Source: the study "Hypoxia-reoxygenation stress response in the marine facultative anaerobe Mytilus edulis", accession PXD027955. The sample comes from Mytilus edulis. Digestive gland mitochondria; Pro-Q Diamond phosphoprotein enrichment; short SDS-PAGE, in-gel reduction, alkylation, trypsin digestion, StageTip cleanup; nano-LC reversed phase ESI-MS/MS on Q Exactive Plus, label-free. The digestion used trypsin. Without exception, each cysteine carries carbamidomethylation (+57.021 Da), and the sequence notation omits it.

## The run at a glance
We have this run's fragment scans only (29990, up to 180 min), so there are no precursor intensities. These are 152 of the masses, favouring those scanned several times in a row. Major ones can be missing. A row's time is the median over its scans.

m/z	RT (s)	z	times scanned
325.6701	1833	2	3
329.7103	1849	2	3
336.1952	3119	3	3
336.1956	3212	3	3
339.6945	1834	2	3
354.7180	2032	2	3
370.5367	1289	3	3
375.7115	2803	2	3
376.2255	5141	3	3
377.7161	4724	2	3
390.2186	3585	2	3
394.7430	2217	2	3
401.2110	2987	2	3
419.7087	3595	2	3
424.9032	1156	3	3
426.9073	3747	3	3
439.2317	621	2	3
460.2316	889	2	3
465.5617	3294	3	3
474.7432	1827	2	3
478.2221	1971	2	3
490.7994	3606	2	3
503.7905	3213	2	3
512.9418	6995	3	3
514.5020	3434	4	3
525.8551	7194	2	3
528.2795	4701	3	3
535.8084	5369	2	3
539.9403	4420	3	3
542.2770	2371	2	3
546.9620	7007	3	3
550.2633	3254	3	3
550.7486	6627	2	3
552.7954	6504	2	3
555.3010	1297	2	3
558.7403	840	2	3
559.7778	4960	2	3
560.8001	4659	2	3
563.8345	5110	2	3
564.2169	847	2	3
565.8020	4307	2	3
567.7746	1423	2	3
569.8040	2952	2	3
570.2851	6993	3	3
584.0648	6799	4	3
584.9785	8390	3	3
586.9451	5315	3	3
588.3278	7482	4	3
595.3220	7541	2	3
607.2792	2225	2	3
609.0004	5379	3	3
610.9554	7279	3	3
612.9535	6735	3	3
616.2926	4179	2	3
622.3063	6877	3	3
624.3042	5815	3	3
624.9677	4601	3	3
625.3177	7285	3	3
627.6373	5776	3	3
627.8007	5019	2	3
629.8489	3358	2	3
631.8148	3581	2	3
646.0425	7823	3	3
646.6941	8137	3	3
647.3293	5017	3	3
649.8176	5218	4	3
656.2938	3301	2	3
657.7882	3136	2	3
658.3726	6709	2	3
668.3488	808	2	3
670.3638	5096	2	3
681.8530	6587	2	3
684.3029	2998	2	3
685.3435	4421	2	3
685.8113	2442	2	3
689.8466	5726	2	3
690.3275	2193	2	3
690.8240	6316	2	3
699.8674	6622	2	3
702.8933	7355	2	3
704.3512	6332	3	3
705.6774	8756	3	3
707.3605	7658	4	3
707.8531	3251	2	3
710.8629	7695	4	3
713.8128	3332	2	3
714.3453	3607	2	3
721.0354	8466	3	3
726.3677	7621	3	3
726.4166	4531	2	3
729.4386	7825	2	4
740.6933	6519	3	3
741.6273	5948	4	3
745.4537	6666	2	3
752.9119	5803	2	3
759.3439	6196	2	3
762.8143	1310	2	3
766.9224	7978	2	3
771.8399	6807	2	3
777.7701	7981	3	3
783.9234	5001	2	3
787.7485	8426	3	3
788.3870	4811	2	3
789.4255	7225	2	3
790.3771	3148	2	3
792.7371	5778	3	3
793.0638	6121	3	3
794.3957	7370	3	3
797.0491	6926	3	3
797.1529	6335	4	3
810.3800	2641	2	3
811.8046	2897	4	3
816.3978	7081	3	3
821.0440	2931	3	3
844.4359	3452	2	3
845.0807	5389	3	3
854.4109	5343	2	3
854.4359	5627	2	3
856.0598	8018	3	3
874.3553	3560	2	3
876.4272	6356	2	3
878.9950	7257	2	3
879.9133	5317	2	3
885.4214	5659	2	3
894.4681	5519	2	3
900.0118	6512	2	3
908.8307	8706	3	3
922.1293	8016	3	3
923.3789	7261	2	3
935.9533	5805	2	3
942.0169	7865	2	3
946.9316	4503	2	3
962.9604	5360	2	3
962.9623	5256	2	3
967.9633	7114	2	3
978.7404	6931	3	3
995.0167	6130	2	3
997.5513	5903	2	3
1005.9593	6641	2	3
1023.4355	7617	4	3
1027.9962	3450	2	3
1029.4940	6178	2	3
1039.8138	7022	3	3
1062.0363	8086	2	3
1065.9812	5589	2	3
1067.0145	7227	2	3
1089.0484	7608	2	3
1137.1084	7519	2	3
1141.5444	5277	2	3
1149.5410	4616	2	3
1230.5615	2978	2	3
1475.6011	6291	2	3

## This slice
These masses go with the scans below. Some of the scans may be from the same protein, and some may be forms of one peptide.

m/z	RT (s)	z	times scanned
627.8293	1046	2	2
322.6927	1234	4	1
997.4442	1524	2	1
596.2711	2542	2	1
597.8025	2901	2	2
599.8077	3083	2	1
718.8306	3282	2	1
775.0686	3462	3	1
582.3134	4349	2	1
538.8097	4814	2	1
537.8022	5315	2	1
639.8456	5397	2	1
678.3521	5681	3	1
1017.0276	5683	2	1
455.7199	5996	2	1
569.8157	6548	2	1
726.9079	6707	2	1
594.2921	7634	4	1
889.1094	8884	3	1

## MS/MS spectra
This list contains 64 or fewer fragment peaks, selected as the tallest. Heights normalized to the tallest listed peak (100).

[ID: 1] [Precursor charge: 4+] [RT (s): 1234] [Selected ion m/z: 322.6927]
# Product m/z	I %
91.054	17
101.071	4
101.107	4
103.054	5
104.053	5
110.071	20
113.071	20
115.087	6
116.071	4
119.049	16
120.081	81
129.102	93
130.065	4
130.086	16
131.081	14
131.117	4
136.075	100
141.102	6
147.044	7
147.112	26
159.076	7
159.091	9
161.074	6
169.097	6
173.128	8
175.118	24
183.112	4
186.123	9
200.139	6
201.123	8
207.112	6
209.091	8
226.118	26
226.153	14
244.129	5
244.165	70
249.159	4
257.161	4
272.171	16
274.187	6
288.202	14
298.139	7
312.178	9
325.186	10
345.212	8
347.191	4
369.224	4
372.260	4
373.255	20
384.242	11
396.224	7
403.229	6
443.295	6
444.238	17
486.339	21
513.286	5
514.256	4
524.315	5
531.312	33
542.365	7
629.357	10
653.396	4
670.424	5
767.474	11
Match: LYDKPQVAKPK selected as M+1
P(correct): 0.99
Not ruled out: none in contention
Ion assignments: {"101.07": "Q immonium", "101.11": "K immonium", "129.10": "y1-18", "130.09": "y1-17", "136.08": "Y immonium", "147.11": "y1", "226.15": "y2-18", "244.17": "y2", "249.16": "a2", "325.19": "PQV internal", "372.26": "y3", "384.24": "y7^2", "396.22": "PQVA internal", "443.30": "y4", "513.29": "b9-18^2", "524.32": "PQVAK internal", "542.37": "y5", "653.40": "y6-17", "670.42": "y6", "767.47": "y7"}

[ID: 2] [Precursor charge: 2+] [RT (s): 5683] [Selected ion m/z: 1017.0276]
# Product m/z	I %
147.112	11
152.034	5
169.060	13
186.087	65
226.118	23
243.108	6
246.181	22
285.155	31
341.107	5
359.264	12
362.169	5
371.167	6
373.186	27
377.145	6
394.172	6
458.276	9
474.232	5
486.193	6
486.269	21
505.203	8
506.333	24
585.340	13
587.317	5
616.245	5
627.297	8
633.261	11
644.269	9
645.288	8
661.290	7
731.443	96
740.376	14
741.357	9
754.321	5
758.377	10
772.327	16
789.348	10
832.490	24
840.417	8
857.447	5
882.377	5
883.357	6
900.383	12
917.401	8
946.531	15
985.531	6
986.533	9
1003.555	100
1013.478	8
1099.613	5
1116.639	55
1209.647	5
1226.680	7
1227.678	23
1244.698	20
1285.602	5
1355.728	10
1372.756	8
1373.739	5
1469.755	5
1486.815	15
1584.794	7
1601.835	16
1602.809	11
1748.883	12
Match: GQVFDNQQIGNTPQFIVK
P(correct): 0.99
Not ruled out: none in contention
Ion assignments: {"147.11": "y1", "169.06": "b2-17", "186.09": "b2", "226.12": "PQ internal", "243.11": "NQ internal", "246.18": "y2", "285.16": "b3", "359.26": "y3", "362.17": "VFD internal", "371.17": "NQQ internal", "373.19": "PQF internal", "377.15": "FDN internal", "474.23": "TPQF internal", "486.19": "DNQQ internal", "486.27": "PQFI internal", "505.20": "FDNQ internal", "506.33": "y4", "585.34": "PQFIV internal", "644.27": "b6-17", "661.29": "b6", "731.44": "y6", "772.33": "b7-17", "789.35": "b7", "832.49": "y7", "900.38": "b8-17", "917.40": "b8", "946.53": "y8", "986.53": "y9-17", "1003.56": "y9", "1099.61": "y10-17", "1116.64": "y10", "1226.68": "y11-18", "1227.68": "y11-17", "1244.70": "y11", "1355.73": "y12-17", "1372.76": "y12", "1584.79": "y14-17", "1601.84": "y14", "1748.88": "y15"}

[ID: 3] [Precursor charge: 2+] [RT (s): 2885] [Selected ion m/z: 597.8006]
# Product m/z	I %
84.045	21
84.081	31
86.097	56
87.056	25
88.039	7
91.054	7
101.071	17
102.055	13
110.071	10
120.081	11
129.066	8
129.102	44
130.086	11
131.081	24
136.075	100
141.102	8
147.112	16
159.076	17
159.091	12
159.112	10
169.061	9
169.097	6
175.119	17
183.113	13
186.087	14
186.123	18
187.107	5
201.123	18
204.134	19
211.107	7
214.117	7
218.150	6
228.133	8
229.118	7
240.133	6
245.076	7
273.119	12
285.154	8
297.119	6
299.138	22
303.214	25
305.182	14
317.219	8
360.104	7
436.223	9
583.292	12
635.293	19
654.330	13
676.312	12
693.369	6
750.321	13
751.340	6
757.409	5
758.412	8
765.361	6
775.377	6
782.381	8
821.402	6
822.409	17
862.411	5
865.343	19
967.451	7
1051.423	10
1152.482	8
Match: LNGQQAFMTGK
P(correct): 0.99
Not ruled out: none in contention
Ion assignments: {"84.05": "Q-17 immonium", "84.08": "K-17 immonium", "86.10": "L/I immonium", "87.06": "N immonium", "101.07": "Q immonium", "120.08": "F immonium", "129.10": "y1-18", "130.09": "y1-17", "147.11": "y1", "186.12": "y2-18", "187.11": "y2-17", "204.13": "y2", "211.11": "b2-17", "228.13": "b2", "285.15": "b3", "305.18": "y3", "436.22": "y4", "583.29": "y5", "654.33": "y6", "765.36": "y7-17", "782.38": "y7", "967.45": "y9"}

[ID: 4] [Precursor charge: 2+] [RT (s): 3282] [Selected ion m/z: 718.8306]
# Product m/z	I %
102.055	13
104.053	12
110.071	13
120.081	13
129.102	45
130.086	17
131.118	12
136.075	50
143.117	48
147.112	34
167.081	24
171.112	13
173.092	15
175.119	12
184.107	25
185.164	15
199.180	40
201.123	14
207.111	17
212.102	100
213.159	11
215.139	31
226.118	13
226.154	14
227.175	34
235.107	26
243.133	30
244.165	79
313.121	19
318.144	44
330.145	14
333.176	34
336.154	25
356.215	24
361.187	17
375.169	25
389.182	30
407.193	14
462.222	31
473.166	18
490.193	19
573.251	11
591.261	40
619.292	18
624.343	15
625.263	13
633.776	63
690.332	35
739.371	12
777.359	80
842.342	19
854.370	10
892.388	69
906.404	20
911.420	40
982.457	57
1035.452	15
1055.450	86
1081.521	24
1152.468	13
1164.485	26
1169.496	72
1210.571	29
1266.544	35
Match: AVPNYDSVEEGEK
P(correct): 0.99
Not ruled out: none in contention
Ion assignments: {"102.06": "E immonium", "129.10": "y1-18", "130.09": "y1-17", "136.08": "Y immonium", "143.12": "a2", "147.11": "y1", "171.11": "b2", "184.11": "PN-28 internal", "212.10": "PN internal", "333.18": "y3", "375.17": "PNY internal", "389.18": "y7^2", "462.22": "y4", "490.19": "PNYD internal", "573.25": "y5-18", "591.26": "y5", "625.26": "y11-17^2", "633.78": "y11^2", "690.33": "y6", "777.36": "y7", "892.39": "y8", "1055.45": "y9", "1152.47": "y10-17", "1169.50": "y10", "1266.54": "y11"}

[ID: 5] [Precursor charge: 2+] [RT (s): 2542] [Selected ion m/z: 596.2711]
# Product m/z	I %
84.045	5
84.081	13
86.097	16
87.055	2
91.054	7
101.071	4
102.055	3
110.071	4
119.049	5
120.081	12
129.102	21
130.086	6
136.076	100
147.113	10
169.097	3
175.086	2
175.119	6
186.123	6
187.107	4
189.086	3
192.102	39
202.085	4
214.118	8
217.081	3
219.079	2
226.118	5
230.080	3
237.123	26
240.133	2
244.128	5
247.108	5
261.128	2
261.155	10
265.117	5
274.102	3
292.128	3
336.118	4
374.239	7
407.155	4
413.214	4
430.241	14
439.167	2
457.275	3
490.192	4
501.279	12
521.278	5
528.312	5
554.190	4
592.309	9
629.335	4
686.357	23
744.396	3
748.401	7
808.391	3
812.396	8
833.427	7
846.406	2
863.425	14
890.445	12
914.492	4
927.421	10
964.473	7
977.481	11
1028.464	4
Match: YTDGYAM(ox)INK
P(correct): 0.99
Not ruled out: none in contention
Ion assignments: {"84.08": "K-17 immonium", "86.10": "L/I immonium", "87.06": "N immonium", "129.10": "y1-18", "130.09": "y1-17", "136.08": "Y immonium", "147.11": "y1", "189.09": "TD-28 internal", "217.08": "TD internal", "219.08": "AM(ox) internal", "237.12": "a2", "244.13": "y2-17", "247.11": "b2-18", "261.13": "M(ox)I internal", "261.16": "y2", "265.12": "b2", "274.10": "TDG internal", "292.13": "GYA internal", "336.12": "DGY internal", "374.24": "y3", "407.16": "DGYA internal", "439.17": "GYAM(ox) internal", "457.28": "y4-64", "521.28": "y4", "528.31": "y5-64", "592.31": "y5", "748.40": "y7-64", "812.40": "y7", "863.43": "y8-64", "927.42": "y8", "964.47": "y9-64", "1028.46": "y9"}

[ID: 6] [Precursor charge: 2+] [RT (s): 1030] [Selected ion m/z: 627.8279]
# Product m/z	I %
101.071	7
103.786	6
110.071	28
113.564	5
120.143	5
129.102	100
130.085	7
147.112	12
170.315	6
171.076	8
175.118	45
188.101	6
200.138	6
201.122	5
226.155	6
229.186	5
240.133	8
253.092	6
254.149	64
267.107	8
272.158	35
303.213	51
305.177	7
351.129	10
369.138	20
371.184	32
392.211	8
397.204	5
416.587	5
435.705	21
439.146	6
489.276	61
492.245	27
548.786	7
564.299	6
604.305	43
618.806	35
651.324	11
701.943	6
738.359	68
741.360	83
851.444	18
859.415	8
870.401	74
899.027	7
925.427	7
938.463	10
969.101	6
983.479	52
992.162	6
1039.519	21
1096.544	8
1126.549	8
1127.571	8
Match: GTILEHDGEKR
P(correct): 0.99
Not ruled out: none in contention
Ion assignments: {"110.07": "H immonium", "175.12": "y1", "253.09": "HD internal", "254.15": "b3-18", "267.11": "EH internal", "272.16": "b3", "303.21": "y2", "371.18": "y6^2", "435.71": "y7^2", "489.28": "y4", "492.25": "y8^2", "548.79": "y9^2", "604.31": "y5", "741.36": "y6", "870.40": "y7", "983.48": "y8"}
Another precursor seems to contribute: QSTSISSTASSAK (2+, m/z 627.81): y1 147.11, y4 392.21, y6 564.30, y7 651.32, y8 738.36, y9 851.44, y11 1039.52, y12 1126.55

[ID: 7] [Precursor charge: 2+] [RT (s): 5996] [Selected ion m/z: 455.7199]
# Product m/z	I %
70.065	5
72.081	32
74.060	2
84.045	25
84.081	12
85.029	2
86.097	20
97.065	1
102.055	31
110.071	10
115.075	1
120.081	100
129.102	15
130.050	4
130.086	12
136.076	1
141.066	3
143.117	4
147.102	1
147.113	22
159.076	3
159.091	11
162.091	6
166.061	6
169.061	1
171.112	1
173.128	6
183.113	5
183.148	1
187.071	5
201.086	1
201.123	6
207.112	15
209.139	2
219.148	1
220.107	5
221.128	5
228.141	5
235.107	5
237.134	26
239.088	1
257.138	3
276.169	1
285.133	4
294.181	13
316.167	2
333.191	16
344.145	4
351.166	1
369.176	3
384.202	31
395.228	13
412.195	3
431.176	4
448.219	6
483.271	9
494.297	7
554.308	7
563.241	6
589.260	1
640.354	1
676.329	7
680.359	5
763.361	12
Match: FSLDDWK
P(correct): 0.99
Not ruled out: none in contention
Ion assignments: {"84.08": "K-17 immonium", "86.10": "L/I immonium", "120.08": "F immonium", "129.10": "y1-18", "130.09": "y1-17", "147.11": "y1", "159.09": "W immonium", "173.13": "SL-28 internal", "183.11": "SL-18 internal", "201.12": "SL internal", "207.11": "a2", "235.11": "b2", "316.17": "y2-17", "333.19": "y2", "344.15": "LDD internal", "431.18": "SLDD internal", "448.22": "y3", "563.24": "y4", "676.33": "y5", "763.36": "y6"}
Another precursor seems to contribute: VHFVAEGEVTFK (3+, m/z 454.91): b2 237.13, y2 294.18, b3 384.20, y3 395.23, b4 483.27, y4 494.30, b5 554.31, y6 680.36

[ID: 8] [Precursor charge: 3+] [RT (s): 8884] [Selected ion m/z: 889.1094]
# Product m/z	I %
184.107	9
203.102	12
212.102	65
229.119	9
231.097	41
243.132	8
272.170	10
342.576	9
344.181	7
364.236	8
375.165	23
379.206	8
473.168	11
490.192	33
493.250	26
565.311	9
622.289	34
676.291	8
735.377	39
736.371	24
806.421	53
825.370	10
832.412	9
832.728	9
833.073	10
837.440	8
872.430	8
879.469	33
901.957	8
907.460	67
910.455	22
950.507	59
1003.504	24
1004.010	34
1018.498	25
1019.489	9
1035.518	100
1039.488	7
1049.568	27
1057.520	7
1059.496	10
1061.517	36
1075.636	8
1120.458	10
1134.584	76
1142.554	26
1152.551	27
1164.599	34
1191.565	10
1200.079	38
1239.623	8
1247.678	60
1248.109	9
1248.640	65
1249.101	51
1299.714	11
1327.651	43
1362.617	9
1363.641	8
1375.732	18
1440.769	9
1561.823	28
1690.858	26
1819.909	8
Relative to scan 4, this peptide measures about 1228.66 Da heavier. Moved by the same mass, divided by the ion's charge: scan 4's y3 to 1561.82 (y14 here), y4 to 1690.86 (y15 here), y5 to 1819.91 (y16 here), y7^2 to 1003.50 (y18^2 here), y11^2 to 1248.11 (y22^2 here).
Match: AVPNYDSVEEGEKLVQTALENFGR
P(correct): 0.99
Not ruled out: none in contention
Ion assignments: {"184.11": "PN-28 internal", "212.10": "PN internal", "229.12": "VE internal", "243.13": "LE internal", "375.17": "PNY internal", "379.21": "y3", "490.19": "PNYD internal", "493.25": "y4", "622.29": "y5", "676.29": "PNYDSV internal", "735.38": "y6", "806.42": "y7", "837.44": "y15-17^2", "901.96": "y16-17^2", "907.46": "y8", "910.46": "y16^2", "1003.50": "y18^2", "1004.01": "y18^2 iso1", "1018.50": "y9-17", "1035.52": "y9", "1134.58": "y10", "1142.55": "y20^2", "1247.68": "y11", "1248.11": "y22^2", "1561.82": "y14", "1690.86": "y15", "1819.91": "y16"}

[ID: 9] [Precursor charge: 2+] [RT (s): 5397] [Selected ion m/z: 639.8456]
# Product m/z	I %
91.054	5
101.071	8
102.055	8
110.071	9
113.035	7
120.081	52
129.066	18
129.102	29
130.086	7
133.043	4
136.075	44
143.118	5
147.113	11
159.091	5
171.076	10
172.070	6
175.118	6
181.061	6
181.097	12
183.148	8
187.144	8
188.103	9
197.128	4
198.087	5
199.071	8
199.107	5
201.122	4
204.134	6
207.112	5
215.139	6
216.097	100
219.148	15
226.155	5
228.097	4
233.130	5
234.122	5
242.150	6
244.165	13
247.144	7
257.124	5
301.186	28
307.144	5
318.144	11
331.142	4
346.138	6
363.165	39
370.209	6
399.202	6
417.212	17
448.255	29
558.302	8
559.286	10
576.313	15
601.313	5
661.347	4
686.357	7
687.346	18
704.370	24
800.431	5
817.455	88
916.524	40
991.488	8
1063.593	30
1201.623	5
Match: TNFVLQQFGPK
P(correct): 0.99
Not ruled out: none in contention
Ion assignments: {"101.07": "Q immonium", "120.08": "F immonium", "129.10": "y1-18", "130.09": "y1-17", "147.11": "y1", "188.10": "a2", "198.09": "b2-18", "199.07": "b2-17", "216.10": "b2", "219.15": "FV-28 internal", "226.16": "y2-18", "242.15": "LQ internal", "244.17": "y2", "247.14": "FV internal", "257.12": "QQ internal", "301.19": "y3", "346.14": "b3-17", "363.17": "b3", "370.21": "LQQ internal", "448.26": "y4", "559.29": "y5-17", "576.31": "y5", "687.35": "y6-17", "704.37": "y6", "800.43": "y7-17", "817.46": "y7", "916.52": "y8", "1063.59": "y9"}

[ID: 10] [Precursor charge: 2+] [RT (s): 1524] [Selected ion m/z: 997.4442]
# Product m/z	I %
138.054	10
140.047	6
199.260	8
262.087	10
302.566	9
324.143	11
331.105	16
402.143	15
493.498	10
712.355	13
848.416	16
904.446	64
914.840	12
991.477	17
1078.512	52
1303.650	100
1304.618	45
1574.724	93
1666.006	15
Match: TCSAPSSPQSSPSSTASAQR
P(correct): 0.90
Not ruled out: none in contention
Ion assignments: {"262.09": "b2", "331.11": "b3-18", "402.14": "b4-18", "904.45": "y9", "991.48": "y10", "1078.51": "y11", "1574.72": "y16"}

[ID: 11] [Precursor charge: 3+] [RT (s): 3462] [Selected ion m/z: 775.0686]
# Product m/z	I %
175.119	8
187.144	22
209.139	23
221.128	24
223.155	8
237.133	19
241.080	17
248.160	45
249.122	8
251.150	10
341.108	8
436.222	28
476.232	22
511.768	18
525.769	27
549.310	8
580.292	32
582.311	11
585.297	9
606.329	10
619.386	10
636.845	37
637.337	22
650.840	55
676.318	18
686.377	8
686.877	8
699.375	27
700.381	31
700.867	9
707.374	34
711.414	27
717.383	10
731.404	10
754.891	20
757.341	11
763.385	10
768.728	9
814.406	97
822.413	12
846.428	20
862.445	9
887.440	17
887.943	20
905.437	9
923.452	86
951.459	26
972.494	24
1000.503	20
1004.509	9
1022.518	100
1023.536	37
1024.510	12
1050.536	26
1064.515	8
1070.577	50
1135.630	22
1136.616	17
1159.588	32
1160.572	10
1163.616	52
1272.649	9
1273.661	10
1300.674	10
Match: no peptide assigned

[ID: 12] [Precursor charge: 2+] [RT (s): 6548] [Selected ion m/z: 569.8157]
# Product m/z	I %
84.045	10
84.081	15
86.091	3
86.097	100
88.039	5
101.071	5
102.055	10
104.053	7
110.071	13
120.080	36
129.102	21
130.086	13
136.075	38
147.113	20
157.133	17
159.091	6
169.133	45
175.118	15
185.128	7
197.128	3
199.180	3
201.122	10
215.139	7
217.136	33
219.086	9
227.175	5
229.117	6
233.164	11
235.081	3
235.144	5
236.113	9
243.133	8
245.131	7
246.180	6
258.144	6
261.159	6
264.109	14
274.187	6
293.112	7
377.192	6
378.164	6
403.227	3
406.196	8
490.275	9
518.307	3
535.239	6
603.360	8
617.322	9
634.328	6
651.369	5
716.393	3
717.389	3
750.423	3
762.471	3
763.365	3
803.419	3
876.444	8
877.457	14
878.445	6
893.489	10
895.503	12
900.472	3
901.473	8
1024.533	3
Match: LMELYELVK selected as M+1
P(correct): 0.70
Not ruled out: none in contention
Ion assignments: {"84.05": "E-18 immonium", "84.08": "K-17 immonium", "86.10": "L/I immonium", "102.06": "E immonium", "104.05": "M immonium", "129.10": "y1-18", "130.09": "y1-17", "136.08": "Y immonium", "147.11": "y1", "217.14": "a2", "245.13": "b2", "246.18": "y2", "406.20": "ELY internal", "535.24": "ELYE internal", "651.37": "y5", "893.49": "y7", "1024.53": "y8"}

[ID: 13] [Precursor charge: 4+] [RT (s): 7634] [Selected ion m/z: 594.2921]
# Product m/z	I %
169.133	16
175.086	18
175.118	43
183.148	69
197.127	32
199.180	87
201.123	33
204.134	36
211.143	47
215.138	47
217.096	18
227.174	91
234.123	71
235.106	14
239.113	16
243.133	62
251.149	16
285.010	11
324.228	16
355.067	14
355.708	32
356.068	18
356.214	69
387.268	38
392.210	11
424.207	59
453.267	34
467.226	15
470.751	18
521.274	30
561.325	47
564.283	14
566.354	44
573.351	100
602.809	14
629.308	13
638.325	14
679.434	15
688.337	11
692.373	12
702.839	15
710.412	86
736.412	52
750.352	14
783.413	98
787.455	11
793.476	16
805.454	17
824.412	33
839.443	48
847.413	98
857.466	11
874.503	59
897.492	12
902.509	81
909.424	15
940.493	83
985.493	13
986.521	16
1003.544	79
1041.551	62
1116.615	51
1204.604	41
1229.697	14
Match: NFDLTHLEEAYTTEHWLVR
P(correct): 0.99
Not ruled out: none in contention
Ion assignments: {"175.12": "y1", "234.12": "a2", "355.71": "y5^2", "387.27": "y3", "467.23": "DLTH internal", "470.75": "y7^2", "521.27": "y8^2", "573.35": "y4", "602.81": "y9^2", "638.33": "y10^2", "702.84": "y11^2", "710.41": "y5", "839.44": "y6", "940.49": "y7", "1041.55": "y8", "1204.60": "y9"}

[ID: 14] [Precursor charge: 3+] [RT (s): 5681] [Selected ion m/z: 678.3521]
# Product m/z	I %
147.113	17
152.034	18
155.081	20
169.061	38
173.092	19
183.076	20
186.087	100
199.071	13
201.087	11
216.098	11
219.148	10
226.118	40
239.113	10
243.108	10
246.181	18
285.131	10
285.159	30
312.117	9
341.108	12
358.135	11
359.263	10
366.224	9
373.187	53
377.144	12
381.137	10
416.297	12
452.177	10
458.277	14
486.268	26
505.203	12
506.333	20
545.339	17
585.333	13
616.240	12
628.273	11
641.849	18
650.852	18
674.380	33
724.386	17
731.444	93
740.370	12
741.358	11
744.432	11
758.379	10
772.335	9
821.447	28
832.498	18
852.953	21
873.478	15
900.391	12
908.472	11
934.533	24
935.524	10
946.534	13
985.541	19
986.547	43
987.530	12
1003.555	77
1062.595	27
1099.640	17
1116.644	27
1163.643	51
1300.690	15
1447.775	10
Same neutral mass as scan 2, in a different charge state and at about the same time. Shared peaks include that scan's y2, y3, y4, y6, y7, y8, y9 and y10.
Match: GQVFDNQQIGNTPQFIVK
P(correct): 0.99
Not ruled out: none in contention
Ion assignments: {"147.11": "y1", "169.06": "b2-17", "186.09": "b2", "216.10": "NT internal", "226.12": "PQ internal", "243.11": "NQ internal", "246.18": "y2", "285.16": "b3", "358.14": "DNQ internal", "359.26": "y3", "366.22": "y6^2", "373.19": "PQF internal", "377.14": "FDN internal", "486.27": "PQFI internal", "505.20": "FDNQ internal", "506.33": "y4", "731.44": "y6", "832.50": "y7", "900.39": "b8-17", "946.53": "y8", "985.54": "y9-18", "1003.56": "y9", "1116.64": "y10"}

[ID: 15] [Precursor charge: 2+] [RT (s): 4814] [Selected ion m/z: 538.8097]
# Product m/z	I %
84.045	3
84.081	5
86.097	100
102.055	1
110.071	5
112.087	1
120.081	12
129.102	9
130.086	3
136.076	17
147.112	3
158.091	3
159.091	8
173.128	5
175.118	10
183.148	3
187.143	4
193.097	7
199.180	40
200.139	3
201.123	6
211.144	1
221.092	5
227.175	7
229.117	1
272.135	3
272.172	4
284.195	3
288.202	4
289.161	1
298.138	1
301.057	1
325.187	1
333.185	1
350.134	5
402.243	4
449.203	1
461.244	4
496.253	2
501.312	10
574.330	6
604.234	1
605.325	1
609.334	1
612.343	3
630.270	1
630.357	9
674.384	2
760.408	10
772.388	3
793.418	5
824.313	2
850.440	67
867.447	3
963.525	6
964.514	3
Match: LIGYEVINR
P(correct): 0.99
Not ruled out: none in contention
Ion assignments: {"84.05": "E-18 immonium", "86.10": "L/I immonium", "102.06": "E immonium", "112.09": "R-17 immonium", "136.08": "Y immonium", "158.09": "y1-17", "175.12": "y1", "193.10": "GY-28 internal", "199.18": "a2", "201.12": "EV-28 internal", "221.09": "GY internal", "227.18": "b2", "229.12": "EV internal", "272.14": "y2-17", "284.20": "b3", "289.16": "y2", "350.13": "GYE internal", "402.24": "y3", "449.20": "GYEV internal", "501.31": "y4", "612.34": "y5-18", "630.36": "y5", "793.42": "y6", "850.44": "y7", "963.53": "y8"}

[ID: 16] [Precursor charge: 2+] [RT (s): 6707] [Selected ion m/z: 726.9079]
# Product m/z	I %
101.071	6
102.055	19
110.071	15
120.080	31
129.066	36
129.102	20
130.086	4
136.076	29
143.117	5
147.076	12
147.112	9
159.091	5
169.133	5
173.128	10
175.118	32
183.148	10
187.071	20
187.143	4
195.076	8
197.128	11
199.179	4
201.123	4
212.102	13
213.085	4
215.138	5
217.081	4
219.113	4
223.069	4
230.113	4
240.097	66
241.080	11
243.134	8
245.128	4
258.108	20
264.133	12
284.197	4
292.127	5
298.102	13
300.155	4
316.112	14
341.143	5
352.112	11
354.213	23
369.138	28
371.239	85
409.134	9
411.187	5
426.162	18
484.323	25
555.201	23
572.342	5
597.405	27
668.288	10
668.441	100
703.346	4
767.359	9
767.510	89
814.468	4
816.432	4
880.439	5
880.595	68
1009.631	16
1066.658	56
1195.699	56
Match: EQEGELVALIPVR
P(correct): 0.99
Not ruled out: none in contention
Ion assignments: {"101.07": "Q immonium", "102.06": "a1", "169.13": "PV-28 internal", "175.12": "y1", "187.07": "EG internal", "197.13": "PV internal", "215.14": "EL-28 internal", "230.11": "a2", "240.10": "b2-18", "241.08": "b2-17", "243.13": "EL internal", "258.11": "b2", "284.20": "LVA internal", "298.10": "EGE-18 internal", "300.16": "GEL internal", "316.11": "EGE internal", "354.21": "y3-17", "369.14": "b3-18", "371.24": "y3", "426.16": "b4-18", "484.32": "y4", "555.20": "b5-18", "597.41": "y5", "668.29": "b6-18", "668.44": "y6", "767.36": "b7-18", "767.51": "y7", "880.60": "y8", "1009.63": "y9", "1066.66": "y10", "1195.70": "y11"}

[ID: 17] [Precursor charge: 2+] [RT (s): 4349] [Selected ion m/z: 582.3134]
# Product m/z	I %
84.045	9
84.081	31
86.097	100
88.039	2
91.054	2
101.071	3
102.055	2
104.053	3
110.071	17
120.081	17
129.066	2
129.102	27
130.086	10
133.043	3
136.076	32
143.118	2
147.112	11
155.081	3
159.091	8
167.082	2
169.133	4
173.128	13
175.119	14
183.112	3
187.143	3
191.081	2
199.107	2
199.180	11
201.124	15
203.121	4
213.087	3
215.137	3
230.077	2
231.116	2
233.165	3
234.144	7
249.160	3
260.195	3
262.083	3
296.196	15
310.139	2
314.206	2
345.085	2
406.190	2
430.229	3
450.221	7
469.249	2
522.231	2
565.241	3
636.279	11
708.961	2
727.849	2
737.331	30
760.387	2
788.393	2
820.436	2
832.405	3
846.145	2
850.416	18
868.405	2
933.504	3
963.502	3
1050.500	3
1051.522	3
Match: LSILTADTDSK
P(correct): 0.99
Not ruled out: none in contention
Ion assignments: {"84.08": "K-17 immonium", "86.10": "L/I immonium", "88.04": "D immonium", "129.10": "y1-18", "130.09": "y1-17", "147.11": "y1", "173.13": "a2", "183.11": "b2-18", "187.14": "LT-28 internal", "201.12": "b2", "215.14": "LT internal", "234.14": "y2", "296.20": "b3-18", "314.21": "b3", "450.22": "y4", "565.24": "y5", "636.28": "y6", "737.33": "y7", "832.41": "y8-18", "850.42": "y8", "963.50": "y9"}

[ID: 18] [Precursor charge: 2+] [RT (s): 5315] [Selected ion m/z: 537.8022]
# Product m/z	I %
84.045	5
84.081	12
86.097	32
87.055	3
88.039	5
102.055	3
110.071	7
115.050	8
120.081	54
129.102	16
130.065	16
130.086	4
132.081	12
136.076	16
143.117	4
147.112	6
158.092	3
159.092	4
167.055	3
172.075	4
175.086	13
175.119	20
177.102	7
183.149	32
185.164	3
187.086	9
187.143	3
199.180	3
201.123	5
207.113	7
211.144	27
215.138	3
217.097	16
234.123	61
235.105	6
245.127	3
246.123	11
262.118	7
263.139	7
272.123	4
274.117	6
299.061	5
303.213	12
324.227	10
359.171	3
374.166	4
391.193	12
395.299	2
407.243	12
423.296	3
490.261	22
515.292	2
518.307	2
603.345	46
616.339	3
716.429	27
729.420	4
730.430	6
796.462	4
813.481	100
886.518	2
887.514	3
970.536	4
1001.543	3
Match: NFPLLVSER
P(correct): 0.99
Not ruled out: none in contention
Ion assignments: {"84.05": "E-18 immonium", "86.10": "L/I immonium", "87.06": "a1", "102.06": "E immonium", "120.08": "F immonium", "158.09": "y1-17", "175.12": "y1", "183.15": "PL-28 internal", "211.14": "PL internal", "234.12": "a2", "245.13": "FP internal", "262.12": "b2", "324.23": "PLL internal", "359.17": "b3", "374.17": "y3-17", "391.19": "y3", "407.24": "y7^2", "423.30": "PLLV internal", "490.26": "y4", "603.35": "y5", "716.43": "y6", "796.46": "y7-17", "813.48": "y7"}

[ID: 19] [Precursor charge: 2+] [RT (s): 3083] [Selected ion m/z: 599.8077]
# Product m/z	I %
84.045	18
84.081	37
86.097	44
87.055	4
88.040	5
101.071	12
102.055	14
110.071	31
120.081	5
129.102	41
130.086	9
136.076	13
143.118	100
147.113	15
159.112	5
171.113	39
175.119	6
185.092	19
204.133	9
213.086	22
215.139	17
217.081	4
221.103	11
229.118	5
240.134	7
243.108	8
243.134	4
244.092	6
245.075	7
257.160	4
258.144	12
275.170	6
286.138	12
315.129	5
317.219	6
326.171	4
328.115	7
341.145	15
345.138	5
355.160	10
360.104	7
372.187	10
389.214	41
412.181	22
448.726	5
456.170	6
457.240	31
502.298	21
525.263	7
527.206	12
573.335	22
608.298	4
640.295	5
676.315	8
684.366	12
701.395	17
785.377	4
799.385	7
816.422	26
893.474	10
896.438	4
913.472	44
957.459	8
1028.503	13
Match: GIDPDQAINQK
P(correct): 0.99
Not ruled out: none in contention
Ion assignments: {"84.05": "Q-17 immonium", "84.08": "K-17 immonium", "86.10": "L/I immonium", "87.06": "N immonium", "88.04": "D immonium", "101.07": "Q immonium", "129.10": "y1-18", "130.09": "y1-17", "143.12": "a2", "147.11": "y1", "171.11": "b2", "185.09": "DP-28 internal", "213.09": "DP internal", "229.12": "ID internal", "243.11": "NQ internal", "244.09": "DQ internal", "257.16": "y2-18", "258.14": "a3", "275.17": "y2", "286.14": "b3", "315.13": "DQA internal", "326.17": "IDP internal", "328.12": "DPD internal", "341.15": "PDQ internal", "372.19": "y3-17", "389.21": "y3", "412.18": "PDQA internal", "448.73": "y8-17^2", "456.17": "DPDQ internal", "457.24": "y8^2", "502.30": "y4", "525.26": "PDQAI internal", "573.34": "y5", "684.37": "y6-17", "701.40": "y6", "816.42": "y7", "896.44": "y8-17", "913.47": "y8", "1028.50": "y9"}

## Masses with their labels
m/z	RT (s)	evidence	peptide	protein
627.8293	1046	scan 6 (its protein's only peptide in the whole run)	GTILEHDGEKR	Uncharacterized protein (A0A8S3RF65) (rests on one peptide)
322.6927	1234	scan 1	LYDKPQVAKPK selected as M+1	dolichyl-diphosphooligosaccharide--protein glycotransferase (A0A8S3RIK5)
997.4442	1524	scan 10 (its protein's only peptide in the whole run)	TCSAPSSPQSSPSSTASAQR	RAP1GAP (A0A8S3QZB5) (rests on one peptide)
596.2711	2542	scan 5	YTDGYAM(ox)INK	VWFA domain-containing protein (A0A8S3QLE4)
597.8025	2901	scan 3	LNGQQAFMTGK	Peroxisomal multifunctional enzyme type 2 (A0A8S3VDI8)
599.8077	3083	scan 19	GIDPDQAINQK	Peroxisomal multifunctional enzyme type 2 (A0A8S3VDI8)
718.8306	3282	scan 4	AVPNYDSVEEGEK	Peroxisomal multifunctional enzyme type 2 (A0A8S3VDI8)
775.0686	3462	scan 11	unlabelled	-
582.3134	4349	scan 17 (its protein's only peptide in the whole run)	LSILTADTDSK	DCTN2 (A0A8S3RZC4) (rests on one peptide)
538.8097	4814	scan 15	LIGYEVINR	VWFA domain-containing protein (A0A8S3QLE4)
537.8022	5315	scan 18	NFPLLVSER	G protein-coupled receptor kinase (A0A8S3R882)
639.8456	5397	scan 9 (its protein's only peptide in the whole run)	TNFVLQQFGPK	Uncharacterized protein (A0A8S3UIQ6) (rests on one peptide)
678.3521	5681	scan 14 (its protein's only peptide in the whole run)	GQVFDNQQIGNTPQFIVK	EEF2 (A0A8S3SN06) (rests on one peptide)
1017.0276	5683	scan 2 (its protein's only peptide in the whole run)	GQVFDNQQIGNTPQFIVK	EEF2 (A0A8S3SN06) (rests on one peptide)
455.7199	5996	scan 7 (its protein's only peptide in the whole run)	FSLDDWK	Uncharacterized protein (A0A8S3T964) (rests on one peptide)
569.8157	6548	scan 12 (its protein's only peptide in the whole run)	LMELYELVK selected as M+1 (uncertain)	DCTN2 (A0A8S3RZC4), if the peptide is right (rests on one peptide)
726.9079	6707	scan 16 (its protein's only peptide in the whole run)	EQEGELVALIPVR	Transmembrane protein 106B (A0A8S3UN98) (rests on one peptide)
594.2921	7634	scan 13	NFDLTHLEEAYTTEHWLVR	dolichyl-diphosphooligosaccharide--protein glycotransferase (A0A8S3RIK5)
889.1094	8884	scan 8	AVPNYDSVEEGEKLVQTALENFGR	Peroxisomal multifunctional enzyme type 2 (A0A8S3VDI8)

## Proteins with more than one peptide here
- Scans 1 and 13: 2 peptides of dolichyl-diphosphooligosaccharide--protein glycotransferase (MEDL_23348, A0A8S3RIK5). These scans cover residues 462-472 and 704-722 of its 777 residues.
- Scans 3, 4, 8 and 19: 4 peptides of Peroxisomal multifunctional enzyme type 2 (MEDL_66779, A0A8S3VDI8). These scans cover residues 69-92, 317-327 and 666-676 of its 700 residues.
- Scans 5 and 15: 2 peptides of VWFA domain-containing protein (MEDL_12245, A0A8S3QLE4). These scans cover residues 479-488 and 1572-1580 of its 1782 residues.